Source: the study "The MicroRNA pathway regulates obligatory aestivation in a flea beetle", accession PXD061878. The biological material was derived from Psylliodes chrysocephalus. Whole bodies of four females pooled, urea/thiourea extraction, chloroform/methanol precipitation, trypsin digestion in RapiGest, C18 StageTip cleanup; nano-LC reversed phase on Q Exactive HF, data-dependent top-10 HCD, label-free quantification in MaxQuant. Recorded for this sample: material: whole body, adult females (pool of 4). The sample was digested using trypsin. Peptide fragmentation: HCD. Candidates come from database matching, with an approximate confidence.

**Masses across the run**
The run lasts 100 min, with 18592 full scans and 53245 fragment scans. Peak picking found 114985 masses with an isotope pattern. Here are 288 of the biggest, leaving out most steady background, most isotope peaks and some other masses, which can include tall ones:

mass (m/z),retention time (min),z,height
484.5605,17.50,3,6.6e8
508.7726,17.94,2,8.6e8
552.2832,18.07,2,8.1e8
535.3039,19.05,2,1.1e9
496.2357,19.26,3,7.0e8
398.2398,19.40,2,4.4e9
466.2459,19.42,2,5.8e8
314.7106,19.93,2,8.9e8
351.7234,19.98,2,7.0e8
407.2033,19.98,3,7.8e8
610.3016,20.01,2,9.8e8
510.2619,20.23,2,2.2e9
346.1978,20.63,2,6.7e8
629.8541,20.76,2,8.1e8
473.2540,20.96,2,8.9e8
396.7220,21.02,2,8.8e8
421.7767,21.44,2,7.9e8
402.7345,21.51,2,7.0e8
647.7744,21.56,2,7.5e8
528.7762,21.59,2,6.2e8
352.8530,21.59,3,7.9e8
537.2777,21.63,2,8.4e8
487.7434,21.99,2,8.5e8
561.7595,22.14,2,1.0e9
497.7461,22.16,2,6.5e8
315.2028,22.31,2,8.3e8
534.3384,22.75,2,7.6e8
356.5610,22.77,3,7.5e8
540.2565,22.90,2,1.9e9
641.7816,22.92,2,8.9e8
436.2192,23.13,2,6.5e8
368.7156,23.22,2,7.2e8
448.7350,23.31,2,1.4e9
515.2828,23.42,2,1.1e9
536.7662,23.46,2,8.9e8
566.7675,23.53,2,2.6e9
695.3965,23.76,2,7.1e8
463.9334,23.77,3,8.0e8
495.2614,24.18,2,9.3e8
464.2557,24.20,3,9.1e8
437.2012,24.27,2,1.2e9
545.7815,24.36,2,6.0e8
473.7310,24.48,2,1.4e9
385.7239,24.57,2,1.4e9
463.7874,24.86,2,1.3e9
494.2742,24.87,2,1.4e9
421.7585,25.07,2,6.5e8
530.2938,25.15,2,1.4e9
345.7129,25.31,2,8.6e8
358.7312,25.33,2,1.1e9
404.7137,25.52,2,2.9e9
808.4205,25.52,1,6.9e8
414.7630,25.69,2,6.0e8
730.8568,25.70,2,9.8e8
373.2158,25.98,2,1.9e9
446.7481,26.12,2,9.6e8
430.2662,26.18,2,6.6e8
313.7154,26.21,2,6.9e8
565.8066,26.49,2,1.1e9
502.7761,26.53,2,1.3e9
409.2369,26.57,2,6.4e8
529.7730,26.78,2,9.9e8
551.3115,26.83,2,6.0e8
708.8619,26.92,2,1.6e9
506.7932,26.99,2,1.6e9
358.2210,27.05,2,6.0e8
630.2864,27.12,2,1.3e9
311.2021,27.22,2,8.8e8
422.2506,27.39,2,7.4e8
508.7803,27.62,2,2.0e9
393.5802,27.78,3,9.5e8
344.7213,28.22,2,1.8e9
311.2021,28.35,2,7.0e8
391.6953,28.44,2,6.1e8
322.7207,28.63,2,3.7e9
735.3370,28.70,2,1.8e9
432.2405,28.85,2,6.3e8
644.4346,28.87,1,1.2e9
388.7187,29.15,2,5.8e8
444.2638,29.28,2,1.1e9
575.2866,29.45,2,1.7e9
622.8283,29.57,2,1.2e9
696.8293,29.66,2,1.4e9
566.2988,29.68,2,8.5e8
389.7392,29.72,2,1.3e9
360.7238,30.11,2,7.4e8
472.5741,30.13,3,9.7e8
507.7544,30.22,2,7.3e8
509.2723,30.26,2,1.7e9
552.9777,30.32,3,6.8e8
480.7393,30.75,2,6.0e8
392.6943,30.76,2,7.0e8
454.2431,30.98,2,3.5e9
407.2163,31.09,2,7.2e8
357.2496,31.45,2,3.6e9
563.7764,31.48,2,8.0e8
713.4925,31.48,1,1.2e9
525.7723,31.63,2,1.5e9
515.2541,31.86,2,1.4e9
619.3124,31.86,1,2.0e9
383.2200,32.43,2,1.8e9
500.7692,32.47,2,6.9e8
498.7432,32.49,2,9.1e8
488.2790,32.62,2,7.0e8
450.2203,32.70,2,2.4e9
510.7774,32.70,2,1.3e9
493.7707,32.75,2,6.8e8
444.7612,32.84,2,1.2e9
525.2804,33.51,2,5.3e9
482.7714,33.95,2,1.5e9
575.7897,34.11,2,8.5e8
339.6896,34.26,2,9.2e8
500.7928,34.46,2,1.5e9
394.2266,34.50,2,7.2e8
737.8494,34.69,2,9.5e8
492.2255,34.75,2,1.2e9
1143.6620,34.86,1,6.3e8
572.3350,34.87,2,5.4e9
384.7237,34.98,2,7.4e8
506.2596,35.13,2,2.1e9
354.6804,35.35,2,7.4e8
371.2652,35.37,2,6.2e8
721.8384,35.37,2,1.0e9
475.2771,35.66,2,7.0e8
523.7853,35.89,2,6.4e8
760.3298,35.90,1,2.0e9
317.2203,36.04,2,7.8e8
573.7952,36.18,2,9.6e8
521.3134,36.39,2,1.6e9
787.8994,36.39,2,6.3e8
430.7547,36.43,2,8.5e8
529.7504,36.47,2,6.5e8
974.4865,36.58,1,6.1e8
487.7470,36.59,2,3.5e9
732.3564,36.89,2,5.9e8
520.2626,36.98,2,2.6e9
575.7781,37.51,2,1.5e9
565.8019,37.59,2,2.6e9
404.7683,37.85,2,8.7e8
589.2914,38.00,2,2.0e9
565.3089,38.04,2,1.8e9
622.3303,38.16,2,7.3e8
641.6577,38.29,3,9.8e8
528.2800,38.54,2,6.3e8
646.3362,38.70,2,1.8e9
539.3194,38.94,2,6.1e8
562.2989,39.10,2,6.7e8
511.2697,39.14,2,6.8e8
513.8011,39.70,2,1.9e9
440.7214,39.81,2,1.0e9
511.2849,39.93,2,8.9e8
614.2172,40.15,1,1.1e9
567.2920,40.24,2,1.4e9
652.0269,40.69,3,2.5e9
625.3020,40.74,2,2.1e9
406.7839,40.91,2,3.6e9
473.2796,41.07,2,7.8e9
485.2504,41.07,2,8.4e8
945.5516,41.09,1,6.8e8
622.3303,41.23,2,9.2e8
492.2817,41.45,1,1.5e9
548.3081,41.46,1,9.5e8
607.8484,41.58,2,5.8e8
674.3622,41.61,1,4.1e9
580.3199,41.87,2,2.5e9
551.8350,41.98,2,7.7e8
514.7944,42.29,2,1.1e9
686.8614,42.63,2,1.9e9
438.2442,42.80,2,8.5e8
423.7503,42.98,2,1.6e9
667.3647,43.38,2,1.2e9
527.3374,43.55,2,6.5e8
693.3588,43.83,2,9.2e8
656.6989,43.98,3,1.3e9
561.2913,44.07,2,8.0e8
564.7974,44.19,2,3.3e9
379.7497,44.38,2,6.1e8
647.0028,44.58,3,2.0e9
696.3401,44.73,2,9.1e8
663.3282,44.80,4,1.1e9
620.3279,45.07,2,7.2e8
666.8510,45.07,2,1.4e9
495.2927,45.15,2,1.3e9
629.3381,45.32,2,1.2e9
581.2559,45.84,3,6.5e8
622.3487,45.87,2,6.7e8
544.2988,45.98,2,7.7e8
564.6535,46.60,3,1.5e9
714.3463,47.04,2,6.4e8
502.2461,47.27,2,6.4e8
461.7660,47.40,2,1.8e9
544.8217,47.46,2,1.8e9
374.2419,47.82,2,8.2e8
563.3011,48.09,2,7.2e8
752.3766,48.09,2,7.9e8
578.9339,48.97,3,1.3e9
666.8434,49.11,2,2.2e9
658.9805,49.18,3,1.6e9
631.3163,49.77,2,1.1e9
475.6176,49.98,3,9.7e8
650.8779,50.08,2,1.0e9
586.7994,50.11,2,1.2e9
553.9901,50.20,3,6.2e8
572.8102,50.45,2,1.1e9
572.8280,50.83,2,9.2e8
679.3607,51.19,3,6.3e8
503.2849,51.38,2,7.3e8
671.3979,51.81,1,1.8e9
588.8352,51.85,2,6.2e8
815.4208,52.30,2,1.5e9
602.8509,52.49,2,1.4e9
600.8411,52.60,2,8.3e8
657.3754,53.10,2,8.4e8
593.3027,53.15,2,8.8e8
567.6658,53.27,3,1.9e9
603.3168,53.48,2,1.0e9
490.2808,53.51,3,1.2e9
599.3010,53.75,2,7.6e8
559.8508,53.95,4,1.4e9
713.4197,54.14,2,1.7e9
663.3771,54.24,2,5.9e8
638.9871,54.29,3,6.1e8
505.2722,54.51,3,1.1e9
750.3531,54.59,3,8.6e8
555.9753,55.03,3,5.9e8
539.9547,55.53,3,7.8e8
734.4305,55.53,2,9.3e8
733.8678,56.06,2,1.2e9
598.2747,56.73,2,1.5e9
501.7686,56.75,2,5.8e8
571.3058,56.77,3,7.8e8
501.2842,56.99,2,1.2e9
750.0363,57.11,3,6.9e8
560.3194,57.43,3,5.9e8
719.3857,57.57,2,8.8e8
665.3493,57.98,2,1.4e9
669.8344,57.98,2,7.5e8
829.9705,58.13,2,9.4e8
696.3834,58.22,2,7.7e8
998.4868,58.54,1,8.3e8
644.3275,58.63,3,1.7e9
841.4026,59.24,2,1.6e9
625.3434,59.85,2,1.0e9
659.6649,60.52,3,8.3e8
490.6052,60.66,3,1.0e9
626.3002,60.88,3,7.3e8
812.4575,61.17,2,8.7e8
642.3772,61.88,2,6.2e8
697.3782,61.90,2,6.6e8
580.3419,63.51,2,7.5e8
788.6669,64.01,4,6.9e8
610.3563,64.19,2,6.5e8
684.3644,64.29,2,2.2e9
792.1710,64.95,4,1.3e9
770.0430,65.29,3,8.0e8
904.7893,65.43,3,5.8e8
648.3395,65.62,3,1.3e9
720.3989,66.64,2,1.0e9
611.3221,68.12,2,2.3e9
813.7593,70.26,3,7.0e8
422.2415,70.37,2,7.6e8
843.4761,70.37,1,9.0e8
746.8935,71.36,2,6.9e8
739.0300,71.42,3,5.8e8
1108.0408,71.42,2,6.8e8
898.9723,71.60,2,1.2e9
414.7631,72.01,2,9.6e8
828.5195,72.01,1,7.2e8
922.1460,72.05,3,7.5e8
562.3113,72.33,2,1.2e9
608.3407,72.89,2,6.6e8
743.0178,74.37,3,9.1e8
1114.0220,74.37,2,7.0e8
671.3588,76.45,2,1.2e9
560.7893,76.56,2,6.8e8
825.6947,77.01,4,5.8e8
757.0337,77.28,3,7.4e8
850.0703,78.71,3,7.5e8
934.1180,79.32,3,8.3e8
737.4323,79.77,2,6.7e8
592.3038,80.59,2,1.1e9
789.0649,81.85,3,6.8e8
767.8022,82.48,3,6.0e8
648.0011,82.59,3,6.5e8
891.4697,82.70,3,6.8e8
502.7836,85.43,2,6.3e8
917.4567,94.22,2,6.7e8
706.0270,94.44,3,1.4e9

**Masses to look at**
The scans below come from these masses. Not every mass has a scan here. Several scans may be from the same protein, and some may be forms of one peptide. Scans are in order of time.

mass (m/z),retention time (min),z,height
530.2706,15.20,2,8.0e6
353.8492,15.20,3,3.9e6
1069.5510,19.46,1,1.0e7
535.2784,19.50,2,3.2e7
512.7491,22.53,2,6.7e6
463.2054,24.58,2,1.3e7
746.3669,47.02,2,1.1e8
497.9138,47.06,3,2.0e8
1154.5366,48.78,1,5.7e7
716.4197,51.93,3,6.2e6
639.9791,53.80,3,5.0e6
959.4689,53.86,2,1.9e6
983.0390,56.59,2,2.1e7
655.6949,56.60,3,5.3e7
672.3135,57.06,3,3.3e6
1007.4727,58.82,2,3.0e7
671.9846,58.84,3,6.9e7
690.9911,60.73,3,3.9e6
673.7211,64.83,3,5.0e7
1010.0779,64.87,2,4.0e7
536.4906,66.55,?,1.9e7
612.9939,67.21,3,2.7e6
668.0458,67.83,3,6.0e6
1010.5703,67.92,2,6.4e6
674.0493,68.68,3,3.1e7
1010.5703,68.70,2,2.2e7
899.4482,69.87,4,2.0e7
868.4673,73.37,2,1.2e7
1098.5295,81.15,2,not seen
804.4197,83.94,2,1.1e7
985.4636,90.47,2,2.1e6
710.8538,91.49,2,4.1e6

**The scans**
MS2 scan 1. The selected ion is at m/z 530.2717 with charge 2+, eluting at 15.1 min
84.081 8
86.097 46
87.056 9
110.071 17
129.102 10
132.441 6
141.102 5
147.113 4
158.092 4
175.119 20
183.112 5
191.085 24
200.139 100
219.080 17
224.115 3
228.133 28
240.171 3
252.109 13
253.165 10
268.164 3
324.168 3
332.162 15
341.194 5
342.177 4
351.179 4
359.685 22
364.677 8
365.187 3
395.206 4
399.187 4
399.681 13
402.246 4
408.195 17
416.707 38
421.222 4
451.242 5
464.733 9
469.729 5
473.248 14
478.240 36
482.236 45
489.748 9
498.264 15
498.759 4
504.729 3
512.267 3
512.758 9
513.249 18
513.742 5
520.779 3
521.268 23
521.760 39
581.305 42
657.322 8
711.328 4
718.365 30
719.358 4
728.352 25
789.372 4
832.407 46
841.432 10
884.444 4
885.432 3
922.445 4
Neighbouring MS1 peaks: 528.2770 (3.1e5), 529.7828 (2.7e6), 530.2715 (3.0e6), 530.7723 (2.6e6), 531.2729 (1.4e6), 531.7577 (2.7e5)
Matches:
1. NINHVSYGR: 99%
Protein: glutamate dehydrogenase [NAD(P)(+)] (PSYICH_LOCUS13718, A0A9P0D849)
Matched peaks:
L/I immonium 86.10
a1 87.06
H immonium 110.07
y1-NH3 158.09
y1 175.12
a2 200.14
internal NH-CO 224.12
b2 228.13
internal NH 252.11
b3-H2O 324.17
b3 342.18
internal NHV 351.18
y6²⁺ 359.69
y3 395.21
y7-NH3²⁺ 408.20
y7²⁺ 416.71
y8-NH3²⁺ 464.73
y8²⁺ 473.25
y4 482.24
precursor-H2O²⁺ 521.27
precursor-NH3²⁺ 521.76
y5 581.31
y6 718.37
y7 832.41
Probable second peptide in the scan: M[Oxidation]AIC[Carbamidomethyl]INHGK, 2+, precursor 530.26. Ions: y1 147.11, b2 219.08, b3 332.16, y3 341.19, y6 728.35, y7 841.43

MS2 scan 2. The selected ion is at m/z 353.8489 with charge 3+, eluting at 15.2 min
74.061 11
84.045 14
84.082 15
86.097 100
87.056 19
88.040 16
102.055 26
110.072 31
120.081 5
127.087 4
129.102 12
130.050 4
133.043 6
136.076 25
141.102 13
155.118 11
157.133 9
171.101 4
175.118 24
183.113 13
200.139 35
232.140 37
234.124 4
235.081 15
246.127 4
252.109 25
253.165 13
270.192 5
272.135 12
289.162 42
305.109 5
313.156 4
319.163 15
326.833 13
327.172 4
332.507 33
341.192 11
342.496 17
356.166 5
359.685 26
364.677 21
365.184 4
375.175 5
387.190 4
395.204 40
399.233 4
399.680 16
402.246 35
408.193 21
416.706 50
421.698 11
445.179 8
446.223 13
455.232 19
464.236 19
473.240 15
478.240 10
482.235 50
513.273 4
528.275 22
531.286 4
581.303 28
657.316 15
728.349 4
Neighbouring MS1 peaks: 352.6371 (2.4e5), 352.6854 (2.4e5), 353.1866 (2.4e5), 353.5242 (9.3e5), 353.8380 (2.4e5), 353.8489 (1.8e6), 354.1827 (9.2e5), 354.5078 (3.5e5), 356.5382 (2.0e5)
The same neutral mass as scan 1, at another charge and at about the same time. The peaks in common include scan 1's y1, y3, y4, y5, y6²⁺ and y7²⁺.
Matches:
1. NINHVSYGR: 99%
Protein: glutamate dehydrogenase [NAD(P)(+)] (PSYICH_LOCUS13718, A0A9P0D849)
Matched peaks:
L/I immonium 86.10
a1 87.06
H immonium 110.07
Y immonium 136.08
y1 175.12
a2 200.14
y2 232.14
internal NH 252.11
y6²⁺ 359.69
y3 395.20
y7-NH3²⁺ 408.19
y7²⁺ 416.71
y4 482.24
y5 581.30

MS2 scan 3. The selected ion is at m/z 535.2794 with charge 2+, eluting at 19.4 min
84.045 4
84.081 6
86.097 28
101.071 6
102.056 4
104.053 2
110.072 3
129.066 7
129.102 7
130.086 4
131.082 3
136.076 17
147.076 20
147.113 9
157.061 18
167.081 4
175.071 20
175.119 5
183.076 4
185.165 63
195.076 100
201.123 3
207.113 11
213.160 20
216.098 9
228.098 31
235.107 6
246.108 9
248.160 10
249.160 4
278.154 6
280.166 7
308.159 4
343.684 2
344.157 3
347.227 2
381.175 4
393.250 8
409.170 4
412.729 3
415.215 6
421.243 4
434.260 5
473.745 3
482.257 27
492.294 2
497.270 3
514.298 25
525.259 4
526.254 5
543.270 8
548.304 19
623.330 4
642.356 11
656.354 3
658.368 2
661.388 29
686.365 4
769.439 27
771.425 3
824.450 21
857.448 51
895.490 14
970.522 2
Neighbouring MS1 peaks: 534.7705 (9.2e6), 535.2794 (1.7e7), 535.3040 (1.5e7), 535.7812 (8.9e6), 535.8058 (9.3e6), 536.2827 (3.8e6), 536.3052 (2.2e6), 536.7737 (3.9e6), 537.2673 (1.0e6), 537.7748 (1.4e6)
Matches:
1. SSAYINSVTK: 99%
Protein: glutamate dehydrogenase [NAD(P)(+)] (PSYICH_LOCUS13718, A0A9P0D849)
Matched peaks:
K-NH3 immonium 84.08
L/I immonium 86.10
y1-H2O 129.10
y1-NH3 130.09
Y immonium 136.08
a2 147.08
y1 147.11
b2-H2O 157.06
b2 175.07
b3-H2O 228.10
b3 246.11
y2 248.16
y3 347.23
a4 381.18
b4 409.17
y7²⁺ 412.73
y4 434.26
y5 548.30
y6 661.39
y7 824.45
y8 895.49

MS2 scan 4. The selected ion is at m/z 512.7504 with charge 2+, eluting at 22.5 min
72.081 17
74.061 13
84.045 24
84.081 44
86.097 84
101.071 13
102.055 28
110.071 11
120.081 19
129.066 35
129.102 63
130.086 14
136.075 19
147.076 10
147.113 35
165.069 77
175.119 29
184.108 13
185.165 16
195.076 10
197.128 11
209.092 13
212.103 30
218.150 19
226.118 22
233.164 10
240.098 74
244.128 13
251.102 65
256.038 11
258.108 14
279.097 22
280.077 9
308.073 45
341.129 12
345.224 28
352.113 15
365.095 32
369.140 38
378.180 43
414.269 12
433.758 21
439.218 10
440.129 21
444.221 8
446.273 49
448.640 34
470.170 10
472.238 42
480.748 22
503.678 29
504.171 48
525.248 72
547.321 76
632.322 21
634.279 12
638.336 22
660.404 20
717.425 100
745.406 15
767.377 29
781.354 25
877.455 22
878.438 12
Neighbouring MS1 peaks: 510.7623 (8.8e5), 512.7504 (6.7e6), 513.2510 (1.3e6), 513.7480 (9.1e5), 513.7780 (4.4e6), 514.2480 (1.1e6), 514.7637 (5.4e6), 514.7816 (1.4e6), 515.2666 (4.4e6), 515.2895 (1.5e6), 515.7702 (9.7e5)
Matches:
1. M[Oxidation]C[Carbamidomethyl]GLTTGLR: 99%
Protein: glutamate dehydrogenase [NAD(P)(+)] (PSYICH_LOCUS13718, A0A9P0D849)
Matched peaks:
T immonium 74.06
L/I immonium 86.10
y1 175.12
a2 280.08
b2 308.07
y3 345.22
b3 365.10
y4 446.27
precursor-CH4SO²⁺ 480.75
y5 547.32
y6 660.40
y7 717.43
y8 877.46
Probable second peptide in the scan: EQEIFC[Carbamidomethyl]AK, 2+, precursor 512.74. Ions: y1 147.11, y2 218.15, b2 258.11, y3 378.18, y4 525.25, y5 638.34, y6 767.38

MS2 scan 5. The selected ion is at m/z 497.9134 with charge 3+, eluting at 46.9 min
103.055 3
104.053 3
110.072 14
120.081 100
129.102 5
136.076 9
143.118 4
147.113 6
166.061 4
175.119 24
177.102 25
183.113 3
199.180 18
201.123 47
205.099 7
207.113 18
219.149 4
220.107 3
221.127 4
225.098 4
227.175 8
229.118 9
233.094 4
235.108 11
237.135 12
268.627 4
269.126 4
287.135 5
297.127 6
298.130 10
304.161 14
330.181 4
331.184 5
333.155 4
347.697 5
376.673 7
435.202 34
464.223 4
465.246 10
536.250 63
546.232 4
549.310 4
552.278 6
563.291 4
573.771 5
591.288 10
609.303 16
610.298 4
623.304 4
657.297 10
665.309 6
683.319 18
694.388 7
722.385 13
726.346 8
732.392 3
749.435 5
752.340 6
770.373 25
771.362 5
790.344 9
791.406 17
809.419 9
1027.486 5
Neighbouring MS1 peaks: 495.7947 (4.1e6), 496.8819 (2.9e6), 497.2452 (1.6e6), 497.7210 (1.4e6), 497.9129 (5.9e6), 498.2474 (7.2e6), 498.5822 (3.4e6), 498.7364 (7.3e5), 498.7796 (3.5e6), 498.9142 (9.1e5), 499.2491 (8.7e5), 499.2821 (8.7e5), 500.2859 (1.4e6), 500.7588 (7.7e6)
Matches:
1. DIVHSGLSFTMER: 99%
Protein: glutamate dehydrogenase [NAD(P)(+)] (PSYICH_LOCUS13718, A0A9P0D849)
Matched peaks:
M immonium 104.05
H immonium 110.07
F immonium 120.08
y1 175.12
a2 201.12
internal TM-CO 205.10
internal SF-CO 207.11
internal HS 225.10
b2 229.12
internal TM 233.09
internal SF 235.11
internal VH 237.14
y4²⁺ 268.63
y2-NH3 287.14
y2 304.16
y5-H2O²⁺ 333.16
y6-H2O²⁺ 376.67
y3 435.20
b4 465.25
y4 536.25
b5 552.28
y10-H2O²⁺ 573.77
b6-H2O 591.29
b6 609.30
y11-H2O²⁺ 623.30
y5-H2O 665.31
y5 683.32
a7 694.39
b7 722.39
y6-H2O 752.34
b8-H2O 791.41
b8 809.42
y9 1027.49

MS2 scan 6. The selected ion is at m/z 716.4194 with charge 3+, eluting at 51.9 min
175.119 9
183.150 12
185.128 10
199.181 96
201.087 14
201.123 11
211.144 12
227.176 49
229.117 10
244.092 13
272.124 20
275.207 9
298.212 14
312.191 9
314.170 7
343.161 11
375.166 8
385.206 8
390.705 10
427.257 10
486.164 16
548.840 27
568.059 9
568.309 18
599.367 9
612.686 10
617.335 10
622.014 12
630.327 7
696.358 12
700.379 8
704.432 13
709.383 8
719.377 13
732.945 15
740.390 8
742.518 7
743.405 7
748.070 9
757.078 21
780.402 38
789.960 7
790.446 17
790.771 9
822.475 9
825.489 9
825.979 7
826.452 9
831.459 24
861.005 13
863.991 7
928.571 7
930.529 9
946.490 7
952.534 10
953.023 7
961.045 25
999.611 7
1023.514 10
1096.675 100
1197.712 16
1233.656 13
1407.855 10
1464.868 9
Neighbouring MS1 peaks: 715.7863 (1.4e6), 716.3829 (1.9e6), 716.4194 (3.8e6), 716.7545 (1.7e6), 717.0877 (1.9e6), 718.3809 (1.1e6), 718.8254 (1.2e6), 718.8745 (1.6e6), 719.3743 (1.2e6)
Matches:
1. IIAEAANGPLTPAADQILLKK: 99%
Protein: glutamate dehydrogenase [NAD(P)(+)] (PSYICH_LOCUS13718, A0A9P0D849)
Matched peaks:
internal PL-CO 183.15
internal IA 185.13
a2 199.18
internal AE 201.09
internal PL 211.14
b2 227.18
internal DQ 244.09
internal AEA 272.12
y2 275.21
b3 298.21
internal PLT 312.19
internal IAE 314.17
internal AEAA 343.16
internal IAEA 385.21
b4 427.26
y10²⁺ 548.84
y11²⁺ 599.37
y13²⁺ 704.43
y14²⁺ 732.95
b8 740.39
y6 742.52
y15²⁺ 789.96
y16²⁺ 825.49
y17²⁺ 861.01
y8 928.57
y19-NH3²⁺ 952.53
y19²⁺ 961.05
y9 999.61
y10 1096.68
y11 1197.71
y13 1407.86
y14 1464.87

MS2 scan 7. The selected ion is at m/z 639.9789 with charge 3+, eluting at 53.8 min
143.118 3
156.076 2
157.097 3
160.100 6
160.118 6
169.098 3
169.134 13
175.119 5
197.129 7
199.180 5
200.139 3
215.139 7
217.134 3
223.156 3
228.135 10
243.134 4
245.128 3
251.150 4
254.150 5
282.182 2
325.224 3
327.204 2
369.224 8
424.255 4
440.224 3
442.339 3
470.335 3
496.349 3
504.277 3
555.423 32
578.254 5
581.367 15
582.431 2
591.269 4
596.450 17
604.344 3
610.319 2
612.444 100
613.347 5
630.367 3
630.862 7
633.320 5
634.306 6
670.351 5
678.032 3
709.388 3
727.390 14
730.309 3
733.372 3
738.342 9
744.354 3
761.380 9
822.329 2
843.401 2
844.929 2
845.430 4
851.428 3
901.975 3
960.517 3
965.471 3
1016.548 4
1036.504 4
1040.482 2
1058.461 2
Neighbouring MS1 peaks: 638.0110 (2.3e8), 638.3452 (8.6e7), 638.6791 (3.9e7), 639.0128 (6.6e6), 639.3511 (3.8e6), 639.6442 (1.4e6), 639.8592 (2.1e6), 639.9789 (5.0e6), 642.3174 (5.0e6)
Matches:
1. DSNYHLLQSVQESLER: 90%
Protein: glutamate dehydrogenase [NAD(P)(+)] (PSYICH_LOCUS13718, A0A9P0D849)
Matched peaks:
y1 175.12
y4 504.28
y5 633.32
precursor-NH3³⁺ 634.31
b6 730.31
y6-NH3 744.35
y6 761.38
b7 843.40
b9-H2O 1040.48

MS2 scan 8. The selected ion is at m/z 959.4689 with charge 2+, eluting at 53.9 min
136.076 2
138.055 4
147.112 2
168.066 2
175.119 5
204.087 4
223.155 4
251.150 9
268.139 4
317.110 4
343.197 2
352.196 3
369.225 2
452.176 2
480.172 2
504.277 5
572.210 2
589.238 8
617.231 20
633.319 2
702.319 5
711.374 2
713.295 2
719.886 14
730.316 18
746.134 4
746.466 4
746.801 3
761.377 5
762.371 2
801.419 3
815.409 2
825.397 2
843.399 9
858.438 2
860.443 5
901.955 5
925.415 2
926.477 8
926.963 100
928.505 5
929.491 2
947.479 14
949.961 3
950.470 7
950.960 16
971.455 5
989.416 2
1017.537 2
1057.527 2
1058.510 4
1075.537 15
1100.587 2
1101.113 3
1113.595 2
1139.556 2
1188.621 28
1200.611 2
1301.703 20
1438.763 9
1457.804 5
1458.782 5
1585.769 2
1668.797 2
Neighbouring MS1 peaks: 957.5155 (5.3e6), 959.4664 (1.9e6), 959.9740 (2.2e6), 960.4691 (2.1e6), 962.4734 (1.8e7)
The same neutral mass as scan 7, in a different charge state and at about the same time. Recurring here: scan 7's b6, b7, y1, y4, y5 and y6.
Matches:
1. DSNYHLLQSVQESLER: 99%
Protein: glutamate dehydrogenase [NAD(P)(+)] (PSYICH_LOCUS13718, A0A9P0D849)
Matched peaks:
Y immonium 136.08
y1 175.12
internal HL-CO 223.16
internal HL 251.15
b3 317.11
a4 452.18
b4 480.17
y4 504.28
a5 589.24
b5 617.23
y5 633.32
a6 702.32
y12-NH3²⁺ 711.37
b6-NH3 713.30
y12²⁺ 719.89
b6 730.32
y6 761.38
y13²⁺ 801.42
a7 815.41
b7 843.40
y14²⁺ 858.44
y7 860.44
y15²⁺ 901.96
y8 947.48
precursor-H2O²⁺ 950.47
precursor-NH3²⁺ 950.96
b8 971.46
y9-H2O 1057.53
y9 1075.54
b10-H2O 1139.56
y10 1188.62
y11 1301.70
y12 1438.76

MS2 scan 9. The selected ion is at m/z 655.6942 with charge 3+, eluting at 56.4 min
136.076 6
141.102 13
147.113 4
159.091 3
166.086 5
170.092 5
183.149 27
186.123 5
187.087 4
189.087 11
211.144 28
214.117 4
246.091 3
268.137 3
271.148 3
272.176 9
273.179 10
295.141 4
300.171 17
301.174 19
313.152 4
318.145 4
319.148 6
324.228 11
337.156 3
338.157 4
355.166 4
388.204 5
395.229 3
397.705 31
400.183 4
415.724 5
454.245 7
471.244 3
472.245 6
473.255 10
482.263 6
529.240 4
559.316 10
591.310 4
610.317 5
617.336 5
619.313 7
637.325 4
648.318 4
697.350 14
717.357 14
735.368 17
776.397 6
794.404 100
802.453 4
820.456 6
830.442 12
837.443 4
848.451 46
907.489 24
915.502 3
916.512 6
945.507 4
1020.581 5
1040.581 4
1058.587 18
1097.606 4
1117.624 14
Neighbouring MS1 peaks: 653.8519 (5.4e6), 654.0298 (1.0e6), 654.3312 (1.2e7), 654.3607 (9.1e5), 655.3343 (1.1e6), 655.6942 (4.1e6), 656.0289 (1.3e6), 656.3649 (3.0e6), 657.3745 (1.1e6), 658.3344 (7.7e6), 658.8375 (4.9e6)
Matches:
1. KFTDVGSIPILPSQSFTK: 99%
Protein: glutamate dehydrogenase [NAD(P)(+)] (PSYICH_LOCUS13718, A0A9P0D849)
Matched peaks:
y1 147.11
internal IP-CO 183.15
internal IP 211.14
internal PSQ-H2O 295.14
internal PSQ 313.15
internal IPI 324.23
y3 395.23
y7²⁺ 397.71
internal PSQS 400.18
b8-H2O²⁺ 415.72
y8²⁺ 454.25
b9²⁺ 473.26
y4 482.26
y10²⁺ 559.32
b5 591.31
y5 610.32
y6 697.35
b7-H2O 717.36
b7 735.37
y7-H2O 776.40
y7 794.40
a8 820.46
b8-H2O 830.44
b8 848.45
y8 907.49
b9 945.51
y9 1020.58
b10-H2O 1040.58
b10 1058.59
y10 1117.62

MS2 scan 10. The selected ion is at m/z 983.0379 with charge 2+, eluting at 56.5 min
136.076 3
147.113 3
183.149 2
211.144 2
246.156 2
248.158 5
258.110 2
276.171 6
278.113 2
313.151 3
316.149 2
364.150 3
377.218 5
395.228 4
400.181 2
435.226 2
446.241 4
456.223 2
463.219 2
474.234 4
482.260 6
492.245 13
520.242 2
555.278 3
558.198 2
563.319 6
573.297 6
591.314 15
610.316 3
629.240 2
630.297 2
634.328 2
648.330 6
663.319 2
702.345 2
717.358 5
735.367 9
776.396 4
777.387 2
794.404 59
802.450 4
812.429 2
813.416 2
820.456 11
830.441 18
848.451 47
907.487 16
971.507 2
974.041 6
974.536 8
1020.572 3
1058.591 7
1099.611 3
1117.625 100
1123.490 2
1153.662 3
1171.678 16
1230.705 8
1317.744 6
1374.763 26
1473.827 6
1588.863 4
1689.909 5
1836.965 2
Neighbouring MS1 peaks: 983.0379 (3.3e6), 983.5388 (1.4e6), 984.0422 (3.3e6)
Same neutral mass as scan 9, in a different charge state and at about the same time. Shared peaks include scan 9's y1, y3, y4, y5, y7, y8, y9 and y10.
Matches:
1. KFTDVGSIPILPSQSFTK: 99%
Protein: glutamate dehydrogenase [NAD(P)(+)] (PSYICH_LOCUS13718, A0A9P0D849)
Matched peaks:
y1 147.11
internal IP-CO 183.15
internal IP 211.14
y2 248.16
b2 276.17
internal PSQ 313.15
internal TDV 316.15
internal FTD 364.15
b3 377.22
y3 395.23
internal PSQS 400.18
internal FTDV 463.22
b4-H2O 474.23
y4 482.26
b4 492.25
a5 563.32
b5-H2O 573.30
b5 591.31
y5 610.32
b6 648.33
b7-H2O 717.36
b7 735.37
y7-H2O 776.40
y7 794.40
a8 820.46
b8-H2O 830.44
b8 848.45
y8 907.49
precursor-H2O²⁺ 974.04
precursor-H2O²⁺ iso1 974.54
y9 1020.57
b10 1058.59
y10-H2O 1099.61
y10 1117.63
b11-H2O 1153.66
b11 1171.68
y11 1230.71
y12 1317.74
y13 1374.76
y14 1473.83
y15 1588.86
y16 1689.91
y17 1836.97

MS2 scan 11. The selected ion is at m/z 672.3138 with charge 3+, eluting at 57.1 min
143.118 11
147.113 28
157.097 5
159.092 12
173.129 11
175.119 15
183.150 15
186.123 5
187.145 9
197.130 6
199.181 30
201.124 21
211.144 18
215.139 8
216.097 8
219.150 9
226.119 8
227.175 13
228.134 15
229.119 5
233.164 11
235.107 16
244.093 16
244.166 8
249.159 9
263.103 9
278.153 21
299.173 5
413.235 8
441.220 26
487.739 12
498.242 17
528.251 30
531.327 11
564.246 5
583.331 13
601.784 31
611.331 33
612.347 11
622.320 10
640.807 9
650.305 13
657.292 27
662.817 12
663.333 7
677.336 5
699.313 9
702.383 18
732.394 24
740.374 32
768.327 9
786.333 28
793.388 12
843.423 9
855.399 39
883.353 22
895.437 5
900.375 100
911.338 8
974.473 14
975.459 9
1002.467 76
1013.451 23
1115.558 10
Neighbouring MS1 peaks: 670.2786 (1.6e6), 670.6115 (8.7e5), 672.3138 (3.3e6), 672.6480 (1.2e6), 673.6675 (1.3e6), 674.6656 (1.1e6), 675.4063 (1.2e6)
Matches:
1. GVFHGIEN[Deamidated]FINEESYMK: 99%
Protein: glutamate dehydrogenase [NAD(P)(+)] (PSYICH_LOCUS13718, A0A9P0D849)
Matched peaks:
y1 147.11
b2 157.10
internal NE-CO 216.10
internal IN 228.13
internal N[Deamidated]F-CO 235.11
internal NE 244.09
internal N[Deamidated]F 263.10
y2 278.15
b4 441.22
b5 498.24
y4 528.25
a6 583.33
b6 611.33
y5 657.29
b7 740.37
y6-H2O 768.33
y6 786.33
b8 855.40
y7-NH3 883.35
y7 900.38
a9 974.47
b9 1002.47
b10 1115.56

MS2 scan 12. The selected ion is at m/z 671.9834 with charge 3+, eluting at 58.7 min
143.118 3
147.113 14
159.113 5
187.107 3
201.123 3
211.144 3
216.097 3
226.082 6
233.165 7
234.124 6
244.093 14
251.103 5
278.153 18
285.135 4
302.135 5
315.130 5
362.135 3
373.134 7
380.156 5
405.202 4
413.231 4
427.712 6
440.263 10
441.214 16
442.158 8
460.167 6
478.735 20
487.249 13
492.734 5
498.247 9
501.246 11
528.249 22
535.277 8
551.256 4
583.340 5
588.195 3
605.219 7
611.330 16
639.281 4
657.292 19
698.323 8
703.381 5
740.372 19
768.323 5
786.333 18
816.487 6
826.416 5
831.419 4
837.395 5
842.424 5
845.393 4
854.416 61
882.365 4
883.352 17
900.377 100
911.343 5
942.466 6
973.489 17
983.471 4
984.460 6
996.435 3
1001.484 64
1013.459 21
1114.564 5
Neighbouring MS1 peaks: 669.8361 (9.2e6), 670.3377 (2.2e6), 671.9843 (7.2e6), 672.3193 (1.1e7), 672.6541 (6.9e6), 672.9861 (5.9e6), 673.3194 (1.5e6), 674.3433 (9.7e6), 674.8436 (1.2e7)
Against scan 11, the neutral mass is about 0.99 Da lighter. Recurring here: scan 11's b6, b7, y1, y2, y4, y5, y6 and y7. Moved by the same mass: that scan's b8 to 854.42, b9 to 1001.48, b10 to 1114.56.
Matches:
1. GVFHGIENFINEESYMK: 99%
Protein: glutamate dehydrogenase [NAD(P)(+)] (PSYICH_LOCUS13718, A0A9P0D849)
Matched peaks:
y1 147.11
internal EN-CO 216.10
internal EN-H2O 226.08
internal EN 244.09
internal SY 251.10
y2 278.15
internal FH 285.14
internal NEE 373.13
b8²⁺ 427.71
y3 441.21
internal NEES 460.17
b9-NH3²⁺ 492.73
b5 498.25
b9²⁺ 501.25
y4 528.25
b6 611.33
y5-H2O 639.28
y5 657.29
b7 740.37
y6-H2O 768.32
y6 786.33
a8 826.42
b8-NH3 837.40
b8 854.42
y7-H2O 882.37
y7-NH3 883.35
y7 900.38
a9 973.49
b9-H2O 983.47
b9-NH3 984.46
y8-NH3 996.44
b9 1001.48
y8 1013.46
b10 1114.56

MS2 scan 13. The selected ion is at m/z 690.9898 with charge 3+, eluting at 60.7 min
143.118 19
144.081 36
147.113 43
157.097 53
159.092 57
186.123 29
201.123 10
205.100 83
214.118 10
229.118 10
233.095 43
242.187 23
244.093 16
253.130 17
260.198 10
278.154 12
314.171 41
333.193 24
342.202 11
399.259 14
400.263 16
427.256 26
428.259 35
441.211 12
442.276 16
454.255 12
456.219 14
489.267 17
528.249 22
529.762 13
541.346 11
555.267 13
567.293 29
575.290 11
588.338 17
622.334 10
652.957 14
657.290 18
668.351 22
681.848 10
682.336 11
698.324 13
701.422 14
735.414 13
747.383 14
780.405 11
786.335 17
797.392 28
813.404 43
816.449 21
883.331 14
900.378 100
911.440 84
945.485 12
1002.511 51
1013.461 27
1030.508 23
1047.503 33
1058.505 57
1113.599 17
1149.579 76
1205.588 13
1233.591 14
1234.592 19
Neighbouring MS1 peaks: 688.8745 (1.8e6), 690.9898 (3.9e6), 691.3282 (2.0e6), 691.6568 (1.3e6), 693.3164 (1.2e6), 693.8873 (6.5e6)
Matches:
1. [Carbamidomethyl]-GVFHGIENFINEESYMK: 30%
2. GVFH[Carbamidomethyl]GIENFINEESYMK: 25%
The fragments leave the site open.
Protein: glutamate dehydrogenase [NAD(P)(+)] (PSYICH_LOCUS13718, A0A9P0D849), if the peptide is right
Matched peaks for the first candidate:
y1 147.11
a2 186.12
b2 214.12
y2 278.15
a3 333.19
b8²⁺ 456.22
y4 528.25
b9²⁺ 529.76
b5 555.27
y5 657.29
b6 668.35
y6 786.34
b7 797.39
y7 900.38
b8 911.44
y8 1013.46
a9 1030.51
b9 1058.51

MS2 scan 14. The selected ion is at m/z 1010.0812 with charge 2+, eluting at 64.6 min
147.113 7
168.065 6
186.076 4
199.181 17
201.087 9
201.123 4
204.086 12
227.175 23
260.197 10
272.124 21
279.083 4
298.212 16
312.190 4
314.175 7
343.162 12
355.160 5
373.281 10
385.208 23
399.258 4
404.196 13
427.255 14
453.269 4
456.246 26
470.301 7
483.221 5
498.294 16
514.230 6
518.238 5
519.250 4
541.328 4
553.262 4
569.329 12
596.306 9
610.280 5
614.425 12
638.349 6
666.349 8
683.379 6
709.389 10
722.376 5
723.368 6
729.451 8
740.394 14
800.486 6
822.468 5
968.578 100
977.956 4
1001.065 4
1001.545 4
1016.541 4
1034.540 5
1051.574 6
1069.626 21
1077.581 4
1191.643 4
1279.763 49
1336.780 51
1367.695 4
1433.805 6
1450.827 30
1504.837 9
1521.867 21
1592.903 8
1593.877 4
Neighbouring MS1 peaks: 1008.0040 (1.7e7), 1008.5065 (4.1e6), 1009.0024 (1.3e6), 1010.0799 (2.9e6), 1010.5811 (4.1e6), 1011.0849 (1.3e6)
Compared with scan 6, the neutral mass is about 128.09 Da lighter. The peaks in common include scan 6's b2, b3, b4 and b8. Shifted by that mass: that scan's y6 to 614.43 (y5 here), y8 to 800.49 (y7 here), y10 to 968.58 (y9 here), y11 to 1069.63 (y10 here), y13 to 1279.76 (y12 here).
Matches:
1. IIAEAANGPLTPAADQILLK: 99%
Protein: glutamate dehydrogenase [NAD(P)(+)] (PSYICH_LOCUS13718, A0A9P0D849)
Matched peaks:
y1 147.11
a2 199.18
internal AE 201.09
b2 227.18
y2 260.20
internal AEA 272.12
b3 298.21
internal PLT 312.19
internal AEAA 343.16
internal PAAD 355.16
y3 373.28
internal IAEA 385.21
a4 399.26
b4 427.26
a5 470.30
internal PAADQ 483.22
b5 498.29
b6 569.33
internal PAADQI 596.31
y5 614.43
b7-NH3 666.35
b7 683.38
b8-H2O 722.38
b8-NH3 723.37
y6 729.45
b8 740.39
y7 800.49
y9 968.58
precursor-H2O²⁺ 1001.07
b11 1051.57
y10 1069.63
y12 1279.76
y13 1336.78
y14-NH3 1433.81
y14 1450.83
y15-NH3 1504.84
y15 1521.87
y16 1592.90

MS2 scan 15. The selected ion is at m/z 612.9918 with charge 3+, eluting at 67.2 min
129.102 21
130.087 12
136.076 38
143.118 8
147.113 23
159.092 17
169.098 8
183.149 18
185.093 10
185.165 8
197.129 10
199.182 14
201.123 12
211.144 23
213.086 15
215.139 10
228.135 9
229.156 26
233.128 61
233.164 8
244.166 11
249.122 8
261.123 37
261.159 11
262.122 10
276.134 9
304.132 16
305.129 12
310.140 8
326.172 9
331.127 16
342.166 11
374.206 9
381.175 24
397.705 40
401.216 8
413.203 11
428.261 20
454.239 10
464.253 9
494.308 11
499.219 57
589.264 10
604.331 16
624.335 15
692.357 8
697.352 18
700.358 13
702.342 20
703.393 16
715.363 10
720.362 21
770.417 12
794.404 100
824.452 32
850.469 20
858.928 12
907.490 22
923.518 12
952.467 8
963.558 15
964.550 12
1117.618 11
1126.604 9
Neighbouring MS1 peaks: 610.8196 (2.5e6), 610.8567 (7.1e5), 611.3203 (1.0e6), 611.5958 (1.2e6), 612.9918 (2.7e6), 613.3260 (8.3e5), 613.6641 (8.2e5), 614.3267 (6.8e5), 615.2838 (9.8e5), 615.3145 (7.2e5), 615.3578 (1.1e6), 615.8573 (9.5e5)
Against scan 9, the neutral mass is about 128.11 Da lighter. Recurring here: that scan's y1, y6, y7, y7²⁺, y8, y8²⁺ and y10.
Matches:
1. FTDVGSIPILPSQSFTK: 90%
Protein: glutamate dehydrogenase [NAD(P)(+)] (PSYICH_LOCUS13718, A0A9P0D849)
Matched peaks:
y1-H2O 129.10
y1-NH3 130.09
y1 147.11
b2 249.12
y7²⁺ 397.71
y8²⁺ 454.24
y4-H2O 464.25
b6-H2O 589.26
a7 692.36
y6 697.35
b7-H2O 702.34
b7 720.36
y7 794.40
y8 907.49
y10 1117.62

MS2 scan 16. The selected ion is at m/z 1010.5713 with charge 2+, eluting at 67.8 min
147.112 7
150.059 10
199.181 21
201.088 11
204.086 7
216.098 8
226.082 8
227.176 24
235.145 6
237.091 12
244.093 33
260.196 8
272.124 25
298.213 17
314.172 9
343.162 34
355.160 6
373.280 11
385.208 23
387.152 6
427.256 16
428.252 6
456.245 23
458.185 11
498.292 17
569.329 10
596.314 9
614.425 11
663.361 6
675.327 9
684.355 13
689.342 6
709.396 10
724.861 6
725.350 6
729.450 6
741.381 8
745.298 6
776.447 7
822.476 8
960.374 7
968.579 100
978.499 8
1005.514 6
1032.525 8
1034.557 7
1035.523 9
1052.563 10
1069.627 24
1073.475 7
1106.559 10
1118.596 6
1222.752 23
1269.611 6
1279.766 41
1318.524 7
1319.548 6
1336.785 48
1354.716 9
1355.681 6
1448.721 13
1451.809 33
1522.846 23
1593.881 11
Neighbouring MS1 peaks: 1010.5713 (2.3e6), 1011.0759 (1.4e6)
Against scan 14, the neutral mass is about 0.98 Da heavier. Shared peaks include scan 14's y2, y3, y5, y6, y9, y10, y12 and y13. Moved by the same mass: that scan's b7 to 684.36, b8 to 741.38, b11 to 1052.56, y14 to 1451.81, y15 to 1522.85.
Matches:
1. IIAEAAN[Deamidated]GPLTPAADQILLK: 99%
Protein: glutamate dehydrogenase [NAD(P)(+)] (PSYICH_LOCUS13718, A0A9P0D849)
Matched peaks:
y1 147.11
a2 199.18
internal AE 201.09
internal DQ-CO 216.10
b2 227.18
internal DQ 244.09
y2 260.20
internal AEA 272.12
b3 298.21
internal IAE 314.17
internal AEAA 343.16
internal PAAD 355.16
y3 373.28
internal IAEA 385.21
internal EAAN[Deamidated] 387.15
b4 427.26
b5 498.29
b6 569.33
y5 614.43
b7 684.36
y6 729.45
b8 741.38
y9 968.58
b11-H2O 1034.56
b11 1052.56
y10 1069.63
y12 1279.77
y13 1336.79
y14 1451.81
y15 1522.85
y16 1593.88

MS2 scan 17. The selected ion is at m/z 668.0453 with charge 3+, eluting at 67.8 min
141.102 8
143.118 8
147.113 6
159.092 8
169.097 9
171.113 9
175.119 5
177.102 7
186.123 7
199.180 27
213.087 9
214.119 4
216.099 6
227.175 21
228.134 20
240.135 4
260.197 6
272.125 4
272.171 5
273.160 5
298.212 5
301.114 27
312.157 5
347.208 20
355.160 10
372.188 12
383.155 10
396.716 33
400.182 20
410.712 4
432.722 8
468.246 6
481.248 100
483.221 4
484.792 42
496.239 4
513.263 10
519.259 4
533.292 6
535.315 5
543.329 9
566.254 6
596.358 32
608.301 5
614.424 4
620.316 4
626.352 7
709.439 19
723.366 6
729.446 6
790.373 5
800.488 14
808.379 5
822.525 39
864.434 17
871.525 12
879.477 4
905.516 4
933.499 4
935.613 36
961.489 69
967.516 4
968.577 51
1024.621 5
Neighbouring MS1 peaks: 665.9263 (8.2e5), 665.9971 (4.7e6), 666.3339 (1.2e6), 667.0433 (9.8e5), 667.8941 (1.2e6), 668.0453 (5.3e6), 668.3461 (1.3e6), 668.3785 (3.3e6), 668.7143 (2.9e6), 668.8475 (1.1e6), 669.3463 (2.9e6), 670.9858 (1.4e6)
Against scan 14, this peptide measures about 17.03 Da lighter. Shared peaks include scan 14's b2, b3, y1, y2, y5, y6, y7 and y9. Moved by the same mass: that scan's b8 to 723.37.
Matches:
1. IIAEAAN[Ammonia-loss]GPLTPAADQILLK: 65%
Protein: glutamate dehydrogenase [NAD(P)(+)] (PSYICH_LOCUS13718, A0A9P0D849), if the peptide is right
Matched peaks:
y1 147.11
a2 199.18
b2 227.18
internal PAA 240.14
y2 260.20
internal AEA 272.13
b3 298.21
internal PAAD 355.16
internal PAADQ 483.22
y9²⁺ 484.79
y10²⁺ 535.32
y5 614.42
b8 723.37
y6 729.45
y7 800.49
y8 871.53
y18-H2O²⁺ 879.48
b10 933.50
y9 968.58

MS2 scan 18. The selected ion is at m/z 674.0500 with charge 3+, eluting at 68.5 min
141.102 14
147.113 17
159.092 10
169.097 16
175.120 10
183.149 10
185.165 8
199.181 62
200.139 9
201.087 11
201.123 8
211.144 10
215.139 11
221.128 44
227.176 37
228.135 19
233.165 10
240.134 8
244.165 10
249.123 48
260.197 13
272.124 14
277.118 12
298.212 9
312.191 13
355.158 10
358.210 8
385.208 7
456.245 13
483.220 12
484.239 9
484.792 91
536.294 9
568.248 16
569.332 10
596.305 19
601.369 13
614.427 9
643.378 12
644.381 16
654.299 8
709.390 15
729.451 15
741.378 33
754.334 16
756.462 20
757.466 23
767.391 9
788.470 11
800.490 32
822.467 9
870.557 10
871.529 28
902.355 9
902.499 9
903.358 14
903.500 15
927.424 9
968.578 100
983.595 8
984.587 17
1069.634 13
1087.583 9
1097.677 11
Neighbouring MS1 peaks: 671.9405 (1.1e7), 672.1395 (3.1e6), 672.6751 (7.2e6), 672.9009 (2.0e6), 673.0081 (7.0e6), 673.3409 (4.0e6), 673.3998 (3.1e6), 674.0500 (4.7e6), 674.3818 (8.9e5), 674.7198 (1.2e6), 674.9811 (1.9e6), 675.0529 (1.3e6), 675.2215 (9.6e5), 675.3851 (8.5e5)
Same neutral mass as scan 16, at another charge. Recurring here: that scan's b6, b8, y1, y2, y5, y6, y9 and y10.
Matches:
1. IIAEAAN[Deamidated]GPLTPAADQILLK: 95%
Protein: glutamate dehydrogenase [NAD(P)(+)] (PSYICH_LOCUS13718, A0A9P0D849)
Matched peaks:
internal PA-CO 141.10
y1 147.11
internal PA 169.10
internal PL-CO 183.15
a2 199.18
internal AE 201.09
internal PL 211.14
internal LT 215.14
b2 227.18
internal PAA 240.13
y2 260.20
internal AEA 272.12
b3 298.21
internal PLT 312.19
internal IAEA 385.21
internal PAADQ 483.22
y9²⁺ 484.79
b6 569.33
internal PAADQI 596.31
y5 614.43
y6 729.45
b8 741.38
y7 800.49
y8 871.53
y9 968.58
y10 1069.63

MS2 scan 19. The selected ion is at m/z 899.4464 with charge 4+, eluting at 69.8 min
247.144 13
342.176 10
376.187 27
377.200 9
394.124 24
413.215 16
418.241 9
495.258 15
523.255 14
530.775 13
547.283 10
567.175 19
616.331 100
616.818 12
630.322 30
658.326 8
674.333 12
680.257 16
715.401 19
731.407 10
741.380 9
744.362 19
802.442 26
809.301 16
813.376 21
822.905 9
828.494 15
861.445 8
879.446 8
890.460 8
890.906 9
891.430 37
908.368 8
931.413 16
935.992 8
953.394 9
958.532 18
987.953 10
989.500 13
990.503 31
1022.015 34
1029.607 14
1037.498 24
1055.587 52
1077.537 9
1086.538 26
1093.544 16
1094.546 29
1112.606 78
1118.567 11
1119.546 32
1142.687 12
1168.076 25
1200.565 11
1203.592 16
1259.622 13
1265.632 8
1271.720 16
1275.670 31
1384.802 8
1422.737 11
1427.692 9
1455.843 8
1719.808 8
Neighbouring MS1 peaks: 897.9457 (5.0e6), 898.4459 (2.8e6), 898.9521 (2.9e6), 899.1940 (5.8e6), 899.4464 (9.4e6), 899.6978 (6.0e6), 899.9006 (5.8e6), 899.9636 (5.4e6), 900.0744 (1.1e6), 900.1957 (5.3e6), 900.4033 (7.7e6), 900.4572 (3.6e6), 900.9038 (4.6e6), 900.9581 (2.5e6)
Matches:
1. VTAGTINGFAGAQAYEGDLLYHQC[Carbamidomethyl]DILVPAATEK at M+1: 90%
Protein: glutamate dehydrogenase [NAD(P)(+)] (PSYICH_LOCUS13718, A0A9P0D849)
Matched peaks:
y3 377.20
y6 616.33
y7 715.40
y13²⁺ 741.38
y14²⁺ 822.91
y8 828.49
b9 861.45
y15²⁺ 879.45
y16²⁺ 935.99
b11 989.50
b11 iso1 990.50
y18²⁺ 1022.02
y19-H2O²⁺ 1077.54
y19²⁺ 1086.54
y20²⁺ 1168.08
y21²⁺ 1203.59
b14 1259.62

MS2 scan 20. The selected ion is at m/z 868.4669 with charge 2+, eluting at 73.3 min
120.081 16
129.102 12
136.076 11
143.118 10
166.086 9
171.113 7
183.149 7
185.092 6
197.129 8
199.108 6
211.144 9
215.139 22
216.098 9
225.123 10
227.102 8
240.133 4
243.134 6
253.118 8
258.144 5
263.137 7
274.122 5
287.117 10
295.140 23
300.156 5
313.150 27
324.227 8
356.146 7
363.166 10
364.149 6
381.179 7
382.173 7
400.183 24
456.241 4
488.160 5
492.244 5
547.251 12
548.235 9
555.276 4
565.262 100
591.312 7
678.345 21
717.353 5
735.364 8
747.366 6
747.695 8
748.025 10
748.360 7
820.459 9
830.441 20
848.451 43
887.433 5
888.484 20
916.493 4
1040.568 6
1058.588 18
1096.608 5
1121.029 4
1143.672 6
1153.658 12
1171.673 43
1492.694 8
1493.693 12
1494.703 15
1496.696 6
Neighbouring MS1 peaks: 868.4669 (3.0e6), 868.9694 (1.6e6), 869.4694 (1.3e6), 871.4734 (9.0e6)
Relative to scan 9, this peptide measures about 229.14 Da lighter. Shared peaks include that scan's b5, b7, b8 and b10. Moved by the same mass: scan 9's y3 to 166.09 (y1 here), y4 to 253.12 (y2 here), y5 to 381.18 (y3 here), y7 to 565.26 (y5 here), y8 to 678.35 (y6 here).
Matches:
1. KFTDVGSIPILPSQSF: 99%
Protein: glutamate dehydrogenase [NAD(P)(+)] (PSYICH_LOCUS13718, A0A9P0D849)
Matched peaks:
F immonium 120.08
y1 166.09
internal IP-CO 183.15
internal PS 185.09
internal IP 211.14
internal SQ 216.10
internal GSI-H2O 240.13
y2 253.12
internal GSI 258.14
internal PSQ-H2O 295.14
internal PSQ 313.15
internal IPI 324.23
y3-H2O 363.17
y3-NH3 364.15
y3 381.18
internal PSQS 400.18
b4 492.24
y5-H2O 547.25
y5-NH3 548.24
y5 565.26
b5 591.31
y6 678.35
b7-H2O 717.35
b7 735.36
a8 820.46
b8-H2O 830.44
b8 848.45
y8 888.48
b10-H2O 1040.57
b10 1058.59
a11 1143.67
b11-H2O 1153.66
b11 1171.67

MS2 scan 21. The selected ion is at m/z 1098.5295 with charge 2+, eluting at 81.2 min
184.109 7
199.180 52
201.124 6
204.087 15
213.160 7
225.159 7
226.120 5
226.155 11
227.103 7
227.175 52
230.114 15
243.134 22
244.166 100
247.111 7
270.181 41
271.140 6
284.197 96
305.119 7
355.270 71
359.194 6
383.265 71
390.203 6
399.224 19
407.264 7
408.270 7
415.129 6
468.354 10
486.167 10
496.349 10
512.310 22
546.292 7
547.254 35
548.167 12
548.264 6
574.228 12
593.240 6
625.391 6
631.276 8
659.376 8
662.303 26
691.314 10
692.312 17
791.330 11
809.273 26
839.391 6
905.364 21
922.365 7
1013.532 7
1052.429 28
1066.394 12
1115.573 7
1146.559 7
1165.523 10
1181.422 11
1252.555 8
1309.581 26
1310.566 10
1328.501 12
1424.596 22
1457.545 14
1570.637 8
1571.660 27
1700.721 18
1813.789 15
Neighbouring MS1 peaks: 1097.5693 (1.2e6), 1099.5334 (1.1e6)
Matches:
1. IIGVIEFDGSIFNEN[Deamidated]GMDPK: 98%
Protein: glutamate dehydrogenase [NAD(P)(+)] (PSYICH_LOCUS13718, A0A9P0D849)
Matched peaks:
a2 199.18
internal SI 201.12
internal VI 213.16
y2-H2O 226.16
b2 227.18
internal IE 243.13
y2 244.17
internal IGV 270.18
b3 284.20
a4 355.27
y3 359.19
b4 383.27
internal IEF 390.20
internal GVIE 399.22
a5 468.35
b5 496.35
y5 547.25
b6 625.39
y7 791.33
y8 905.36
b10-H2O 1013.53
y9 1052.43
y10 1165.52
y11 1252.56
y12 1309.58
y13 1424.60
y14 1571.66
y15 1700.72
y16 1813.79

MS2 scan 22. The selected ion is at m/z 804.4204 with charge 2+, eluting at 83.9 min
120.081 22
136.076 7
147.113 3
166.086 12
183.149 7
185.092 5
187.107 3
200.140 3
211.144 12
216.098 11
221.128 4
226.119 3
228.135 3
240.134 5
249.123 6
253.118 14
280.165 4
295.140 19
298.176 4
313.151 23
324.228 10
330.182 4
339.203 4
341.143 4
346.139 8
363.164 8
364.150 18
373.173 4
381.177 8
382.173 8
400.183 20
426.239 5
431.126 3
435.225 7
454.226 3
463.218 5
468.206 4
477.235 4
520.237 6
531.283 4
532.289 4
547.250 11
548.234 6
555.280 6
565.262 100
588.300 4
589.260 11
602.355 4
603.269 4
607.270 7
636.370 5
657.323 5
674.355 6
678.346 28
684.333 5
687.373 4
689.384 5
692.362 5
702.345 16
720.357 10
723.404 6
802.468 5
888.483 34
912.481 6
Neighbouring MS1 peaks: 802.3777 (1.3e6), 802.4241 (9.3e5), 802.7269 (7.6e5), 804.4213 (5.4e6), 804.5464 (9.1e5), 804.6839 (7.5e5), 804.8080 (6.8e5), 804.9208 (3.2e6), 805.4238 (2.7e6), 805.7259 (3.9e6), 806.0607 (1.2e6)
Relative to scan 20, the neutral mass is about 128.09 Da lighter. Shared peaks include that scan's y1, y2, y3, y5, y6 and y8. Shifted by that mass: scan 20's b4 to 364.15 (b3 here), b5 to 463.22 (b4 here), b7 to 607.27 (b6 here), b8 to 720.36 (b7 here).
Matches:
1. FTDVGSIPILPSQSF: 99%
Protein: glutamate dehydrogenase [NAD(P)(+)] (PSYICH_LOCUS13718, A0A9P0D849)
Matched peaks:
F immonium 120.08
y1 166.09
internal IP-CO 183.15
internal PS 185.09
internal IP 211.14
internal SQ 216.10
a2 221.13
b2 249.12
y2 253.12
internal SIP-H2O 280.17
internal PSQ-H2O 295.14
internal SIP 298.18
internal PSQ 313.15
internal IPI 324.23
b3-H2O 346.14
y3-H2O 363.16
b3 364.15
internal TDVG 373.17
y3 381.18
internal PSQS 400.18
a4 435.23
b4 463.22
y4 468.21
b5 520.24
y5-H2O 547.25
y5-NH3 548.23
y5 565.26
b6-H2O 589.26
b6 607.27
internal PILPSQ 636.37
y6 678.35
a7 692.36
b7-H2O 702.35
b7 720.36
y8 888.48
b9-H2O 912.48

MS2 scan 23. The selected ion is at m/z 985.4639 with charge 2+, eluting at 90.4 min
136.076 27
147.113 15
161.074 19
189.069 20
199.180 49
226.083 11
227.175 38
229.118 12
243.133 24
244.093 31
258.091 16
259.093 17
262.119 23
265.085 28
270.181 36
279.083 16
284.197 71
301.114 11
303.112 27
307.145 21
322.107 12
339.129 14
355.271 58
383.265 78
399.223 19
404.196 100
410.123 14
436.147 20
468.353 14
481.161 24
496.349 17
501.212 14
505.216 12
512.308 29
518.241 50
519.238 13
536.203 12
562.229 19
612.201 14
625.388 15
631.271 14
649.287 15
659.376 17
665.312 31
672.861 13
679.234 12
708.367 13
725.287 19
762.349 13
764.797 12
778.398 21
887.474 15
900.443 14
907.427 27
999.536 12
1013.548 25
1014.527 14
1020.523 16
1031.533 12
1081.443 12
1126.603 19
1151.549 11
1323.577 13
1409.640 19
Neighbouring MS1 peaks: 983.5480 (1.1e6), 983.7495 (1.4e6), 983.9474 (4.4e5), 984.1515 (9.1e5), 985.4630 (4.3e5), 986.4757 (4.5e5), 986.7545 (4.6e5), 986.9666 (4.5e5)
Compared with scan 21, the neutral mass is about 226.13 Da lighter. Recurring here: scan 21's b2, b3, b4, b5 and b6. Shifted by that mass: scan 21's y8 to 679.23 (y6 here).
Matches:
1. IIGVIEFDGSIFNENGMD: 99%
Protein: glutamate dehydrogenase [NAD(P)(+)] (PSYICH_LOCUS13718, A0A9P0D849)
Matched peaks:
a2 199.18
b2 227.18
y2 265.09
internal IGV 270.18
b3 284.20
internal ENG 301.11
internal NGM 303.11
y3 322.11
a4 355.27
b4 383.27
internal GVIE 399.22
y4 436.15
a5 468.35
b5 496.35
b6 625.39
y6 679.23
b10 1031.53
b11-H2O 1126.60

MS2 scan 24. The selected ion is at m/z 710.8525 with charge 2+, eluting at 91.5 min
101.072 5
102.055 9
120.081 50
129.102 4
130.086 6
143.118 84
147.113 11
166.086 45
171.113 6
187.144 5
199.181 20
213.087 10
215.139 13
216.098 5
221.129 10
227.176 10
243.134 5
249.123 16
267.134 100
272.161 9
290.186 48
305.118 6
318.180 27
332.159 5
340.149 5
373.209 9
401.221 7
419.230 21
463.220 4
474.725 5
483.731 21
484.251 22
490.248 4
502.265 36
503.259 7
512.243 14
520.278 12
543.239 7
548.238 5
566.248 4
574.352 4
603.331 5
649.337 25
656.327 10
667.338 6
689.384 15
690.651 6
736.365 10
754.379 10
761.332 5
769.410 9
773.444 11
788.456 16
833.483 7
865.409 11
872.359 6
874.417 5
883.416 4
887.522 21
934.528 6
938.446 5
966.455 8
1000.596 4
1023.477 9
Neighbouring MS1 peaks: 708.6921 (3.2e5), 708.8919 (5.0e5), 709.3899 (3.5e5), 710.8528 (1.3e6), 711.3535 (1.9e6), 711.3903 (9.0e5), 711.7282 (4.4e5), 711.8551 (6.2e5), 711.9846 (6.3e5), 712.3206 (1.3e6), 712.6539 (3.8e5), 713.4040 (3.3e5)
Matches:
1. [Carbamidomethyl]-IFTTFSETGLTF: 85%
Protein: glutamate dehydrogenase [NAD(P)(+)] (PSYICH_LOCUS13718, A0A9P0D849)
Matched peaks:
E immonium 102.06
F immonium 120.08
a1 143.12
y1 166.09
b1 171.11
internal LT-CO 187.14
internal LT 215.14
y2-H2O 249.12
y2 267.13
internal TGL 272.16
a2 290.19
b2 318.18
internal TGLT 373.21
b3-H2O 401.22
b3 419.23
b4-H2O 502.27
b4 520.28
b5-H2O 649.34
b5 667.34
b6-H2O 736.37
b6 754.38
b7-H2O 865.41
b7 883.42
b8-H2O 966.46
b9-H2O 1023.48

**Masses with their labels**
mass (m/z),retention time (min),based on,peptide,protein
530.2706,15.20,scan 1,NINHVSYGR,glutamate dehydrogenase [NAD(P)(+)] (A0A9P0D849)
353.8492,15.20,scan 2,NINHVSYGR,glutamate dehydrogenase [NAD(P)(+)] (A0A9P0D849)
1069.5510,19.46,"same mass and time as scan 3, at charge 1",SSAYINSVTK,glutamate dehydrogenase [NAD(P)(+)] (A0A9P0D849)
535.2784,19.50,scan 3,SSAYINSVTK,glutamate dehydrogenase [NAD(P)(+)] (A0A9P0D849)
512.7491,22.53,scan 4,M[Oxidation]C[Carbamidomethyl]GLTTGLR,glutamate dehydrogenase [NAD(P)(+)] (A0A9P0D849)
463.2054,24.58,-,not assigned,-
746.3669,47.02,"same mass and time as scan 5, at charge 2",DIVHSGLSFTMER,glutamate dehydrogenase [NAD(P)(+)] (A0A9P0D849)
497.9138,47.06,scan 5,DIVHSGLSFTMER,glutamate dehydrogenase [NAD(P)(+)] (A0A9P0D849)
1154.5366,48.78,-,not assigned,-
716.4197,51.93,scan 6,IIAEAANGPLTPAADQILLKK,glutamate dehydrogenase [NAD(P)(+)] (A0A9P0D849)
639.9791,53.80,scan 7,DSNYHLLQSVQESLER,glutamate dehydrogenase [NAD(P)(+)] (A0A9P0D849)
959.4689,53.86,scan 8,DSNYHLLQSVQESLER,glutamate dehydrogenase [NAD(P)(+)] (A0A9P0D849)
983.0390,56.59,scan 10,KFTDVGSIPILPSQSFTK,glutamate dehydrogenase [NAD(P)(+)] (A0A9P0D849)
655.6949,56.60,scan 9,KFTDVGSIPILPSQSFTK,glutamate dehydrogenase [NAD(P)(+)] (A0A9P0D849)
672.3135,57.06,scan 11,GVFHGIEN[Deamidated]FINEESYMK,glutamate dehydrogenase [NAD(P)(+)] (A0A9P0D849)
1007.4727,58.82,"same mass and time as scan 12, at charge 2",GVFHGIENFINEESYMK,glutamate dehydrogenase [NAD(P)(+)] (A0A9P0D849)
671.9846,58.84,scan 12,GVFHGIENFINEESYMK,glutamate dehydrogenase [NAD(P)(+)] (A0A9P0D849)
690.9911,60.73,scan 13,[Carbamidomethyl]-GVFHGIENFINEESYMK (only a guess),"glutamate dehydrogenase [NAD(P)(+)] (A0A9P0D849), if the peptide is right"
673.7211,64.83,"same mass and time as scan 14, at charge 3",IIAEAANGPLTPAADQILLK,glutamate dehydrogenase [NAD(P)(+)] (A0A9P0D849)
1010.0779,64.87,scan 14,IIAEAANGPLTPAADQILLK,glutamate dehydrogenase [NAD(P)(+)] (A0A9P0D849)
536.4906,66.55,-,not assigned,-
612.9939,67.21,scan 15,FTDVGSIPILPSQSFTK,glutamate dehydrogenase [NAD(P)(+)] (A0A9P0D849)
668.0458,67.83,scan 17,IIAEAAN[Ammonia-loss]GPLTPAADQILLK (uncertain),"glutamate dehydrogenase [NAD(P)(+)] (A0A9P0D849), if the peptide is right"
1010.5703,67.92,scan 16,IIAEAAN[Deamidated]GPLTPAADQILLK,glutamate dehydrogenase [NAD(P)(+)] (A0A9P0D849)
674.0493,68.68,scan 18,IIAEAAN[Deamidated]GPLTPAADQILLK,glutamate dehydrogenase [NAD(P)(+)] (A0A9P0D849)
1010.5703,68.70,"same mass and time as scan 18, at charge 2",IIAEAAN[Deamidated]GPLTPAADQILLK,glutamate dehydrogenase [NAD(P)(+)] (A0A9P0D849)
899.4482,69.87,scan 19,VTAGTINGFAGAQAYEGDLLYHQC[Carbamidomethyl]DILVPAATEK at M+1,glutamate dehydrogenase [NAD(P)(+)] (A0A9P0D849)
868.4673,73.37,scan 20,KFTDVGSIPILPSQSF,glutamate dehydrogenase [NAD(P)(+)] (A0A9P0D849)
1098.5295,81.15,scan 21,IIGVIEFDGSIFNEN[Deamidated]GMDPK,glutamate dehydrogenase [NAD(P)(+)] (A0A9P0D849)
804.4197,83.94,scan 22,FTDVGSIPILPSQSF,glutamate dehydrogenase [NAD(P)(+)] (A0A9P0D849)
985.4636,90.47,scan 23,IIGVIEFDGSIFNENGMD,glutamate dehydrogenase [NAD(P)(+)] (A0A9P0D849)
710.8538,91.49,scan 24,[Carbamidomethyl]-IFTTFSETGLTF,glutamate dehydrogenase [NAD(P)(+)] (A0A9P0D849)

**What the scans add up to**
- Scans 1, 2, 3, 4, 5, 6, 7, 8, 9, 10, 11, 12, 14, 15, 16, 18, 19, 20, 21, 22, 23 and 24: 16 peptides of glutamate dehydrogenase [NAD(P)(+)] (PSYICH_LOCUS13718, A0A9P0D849). These scans cover residues 272-297, 324-343, 350-383, 397-417, 442-450, 458-491, 500-512 and 532-553 of its 553 residues. Scans 13 and 17 may belong here too.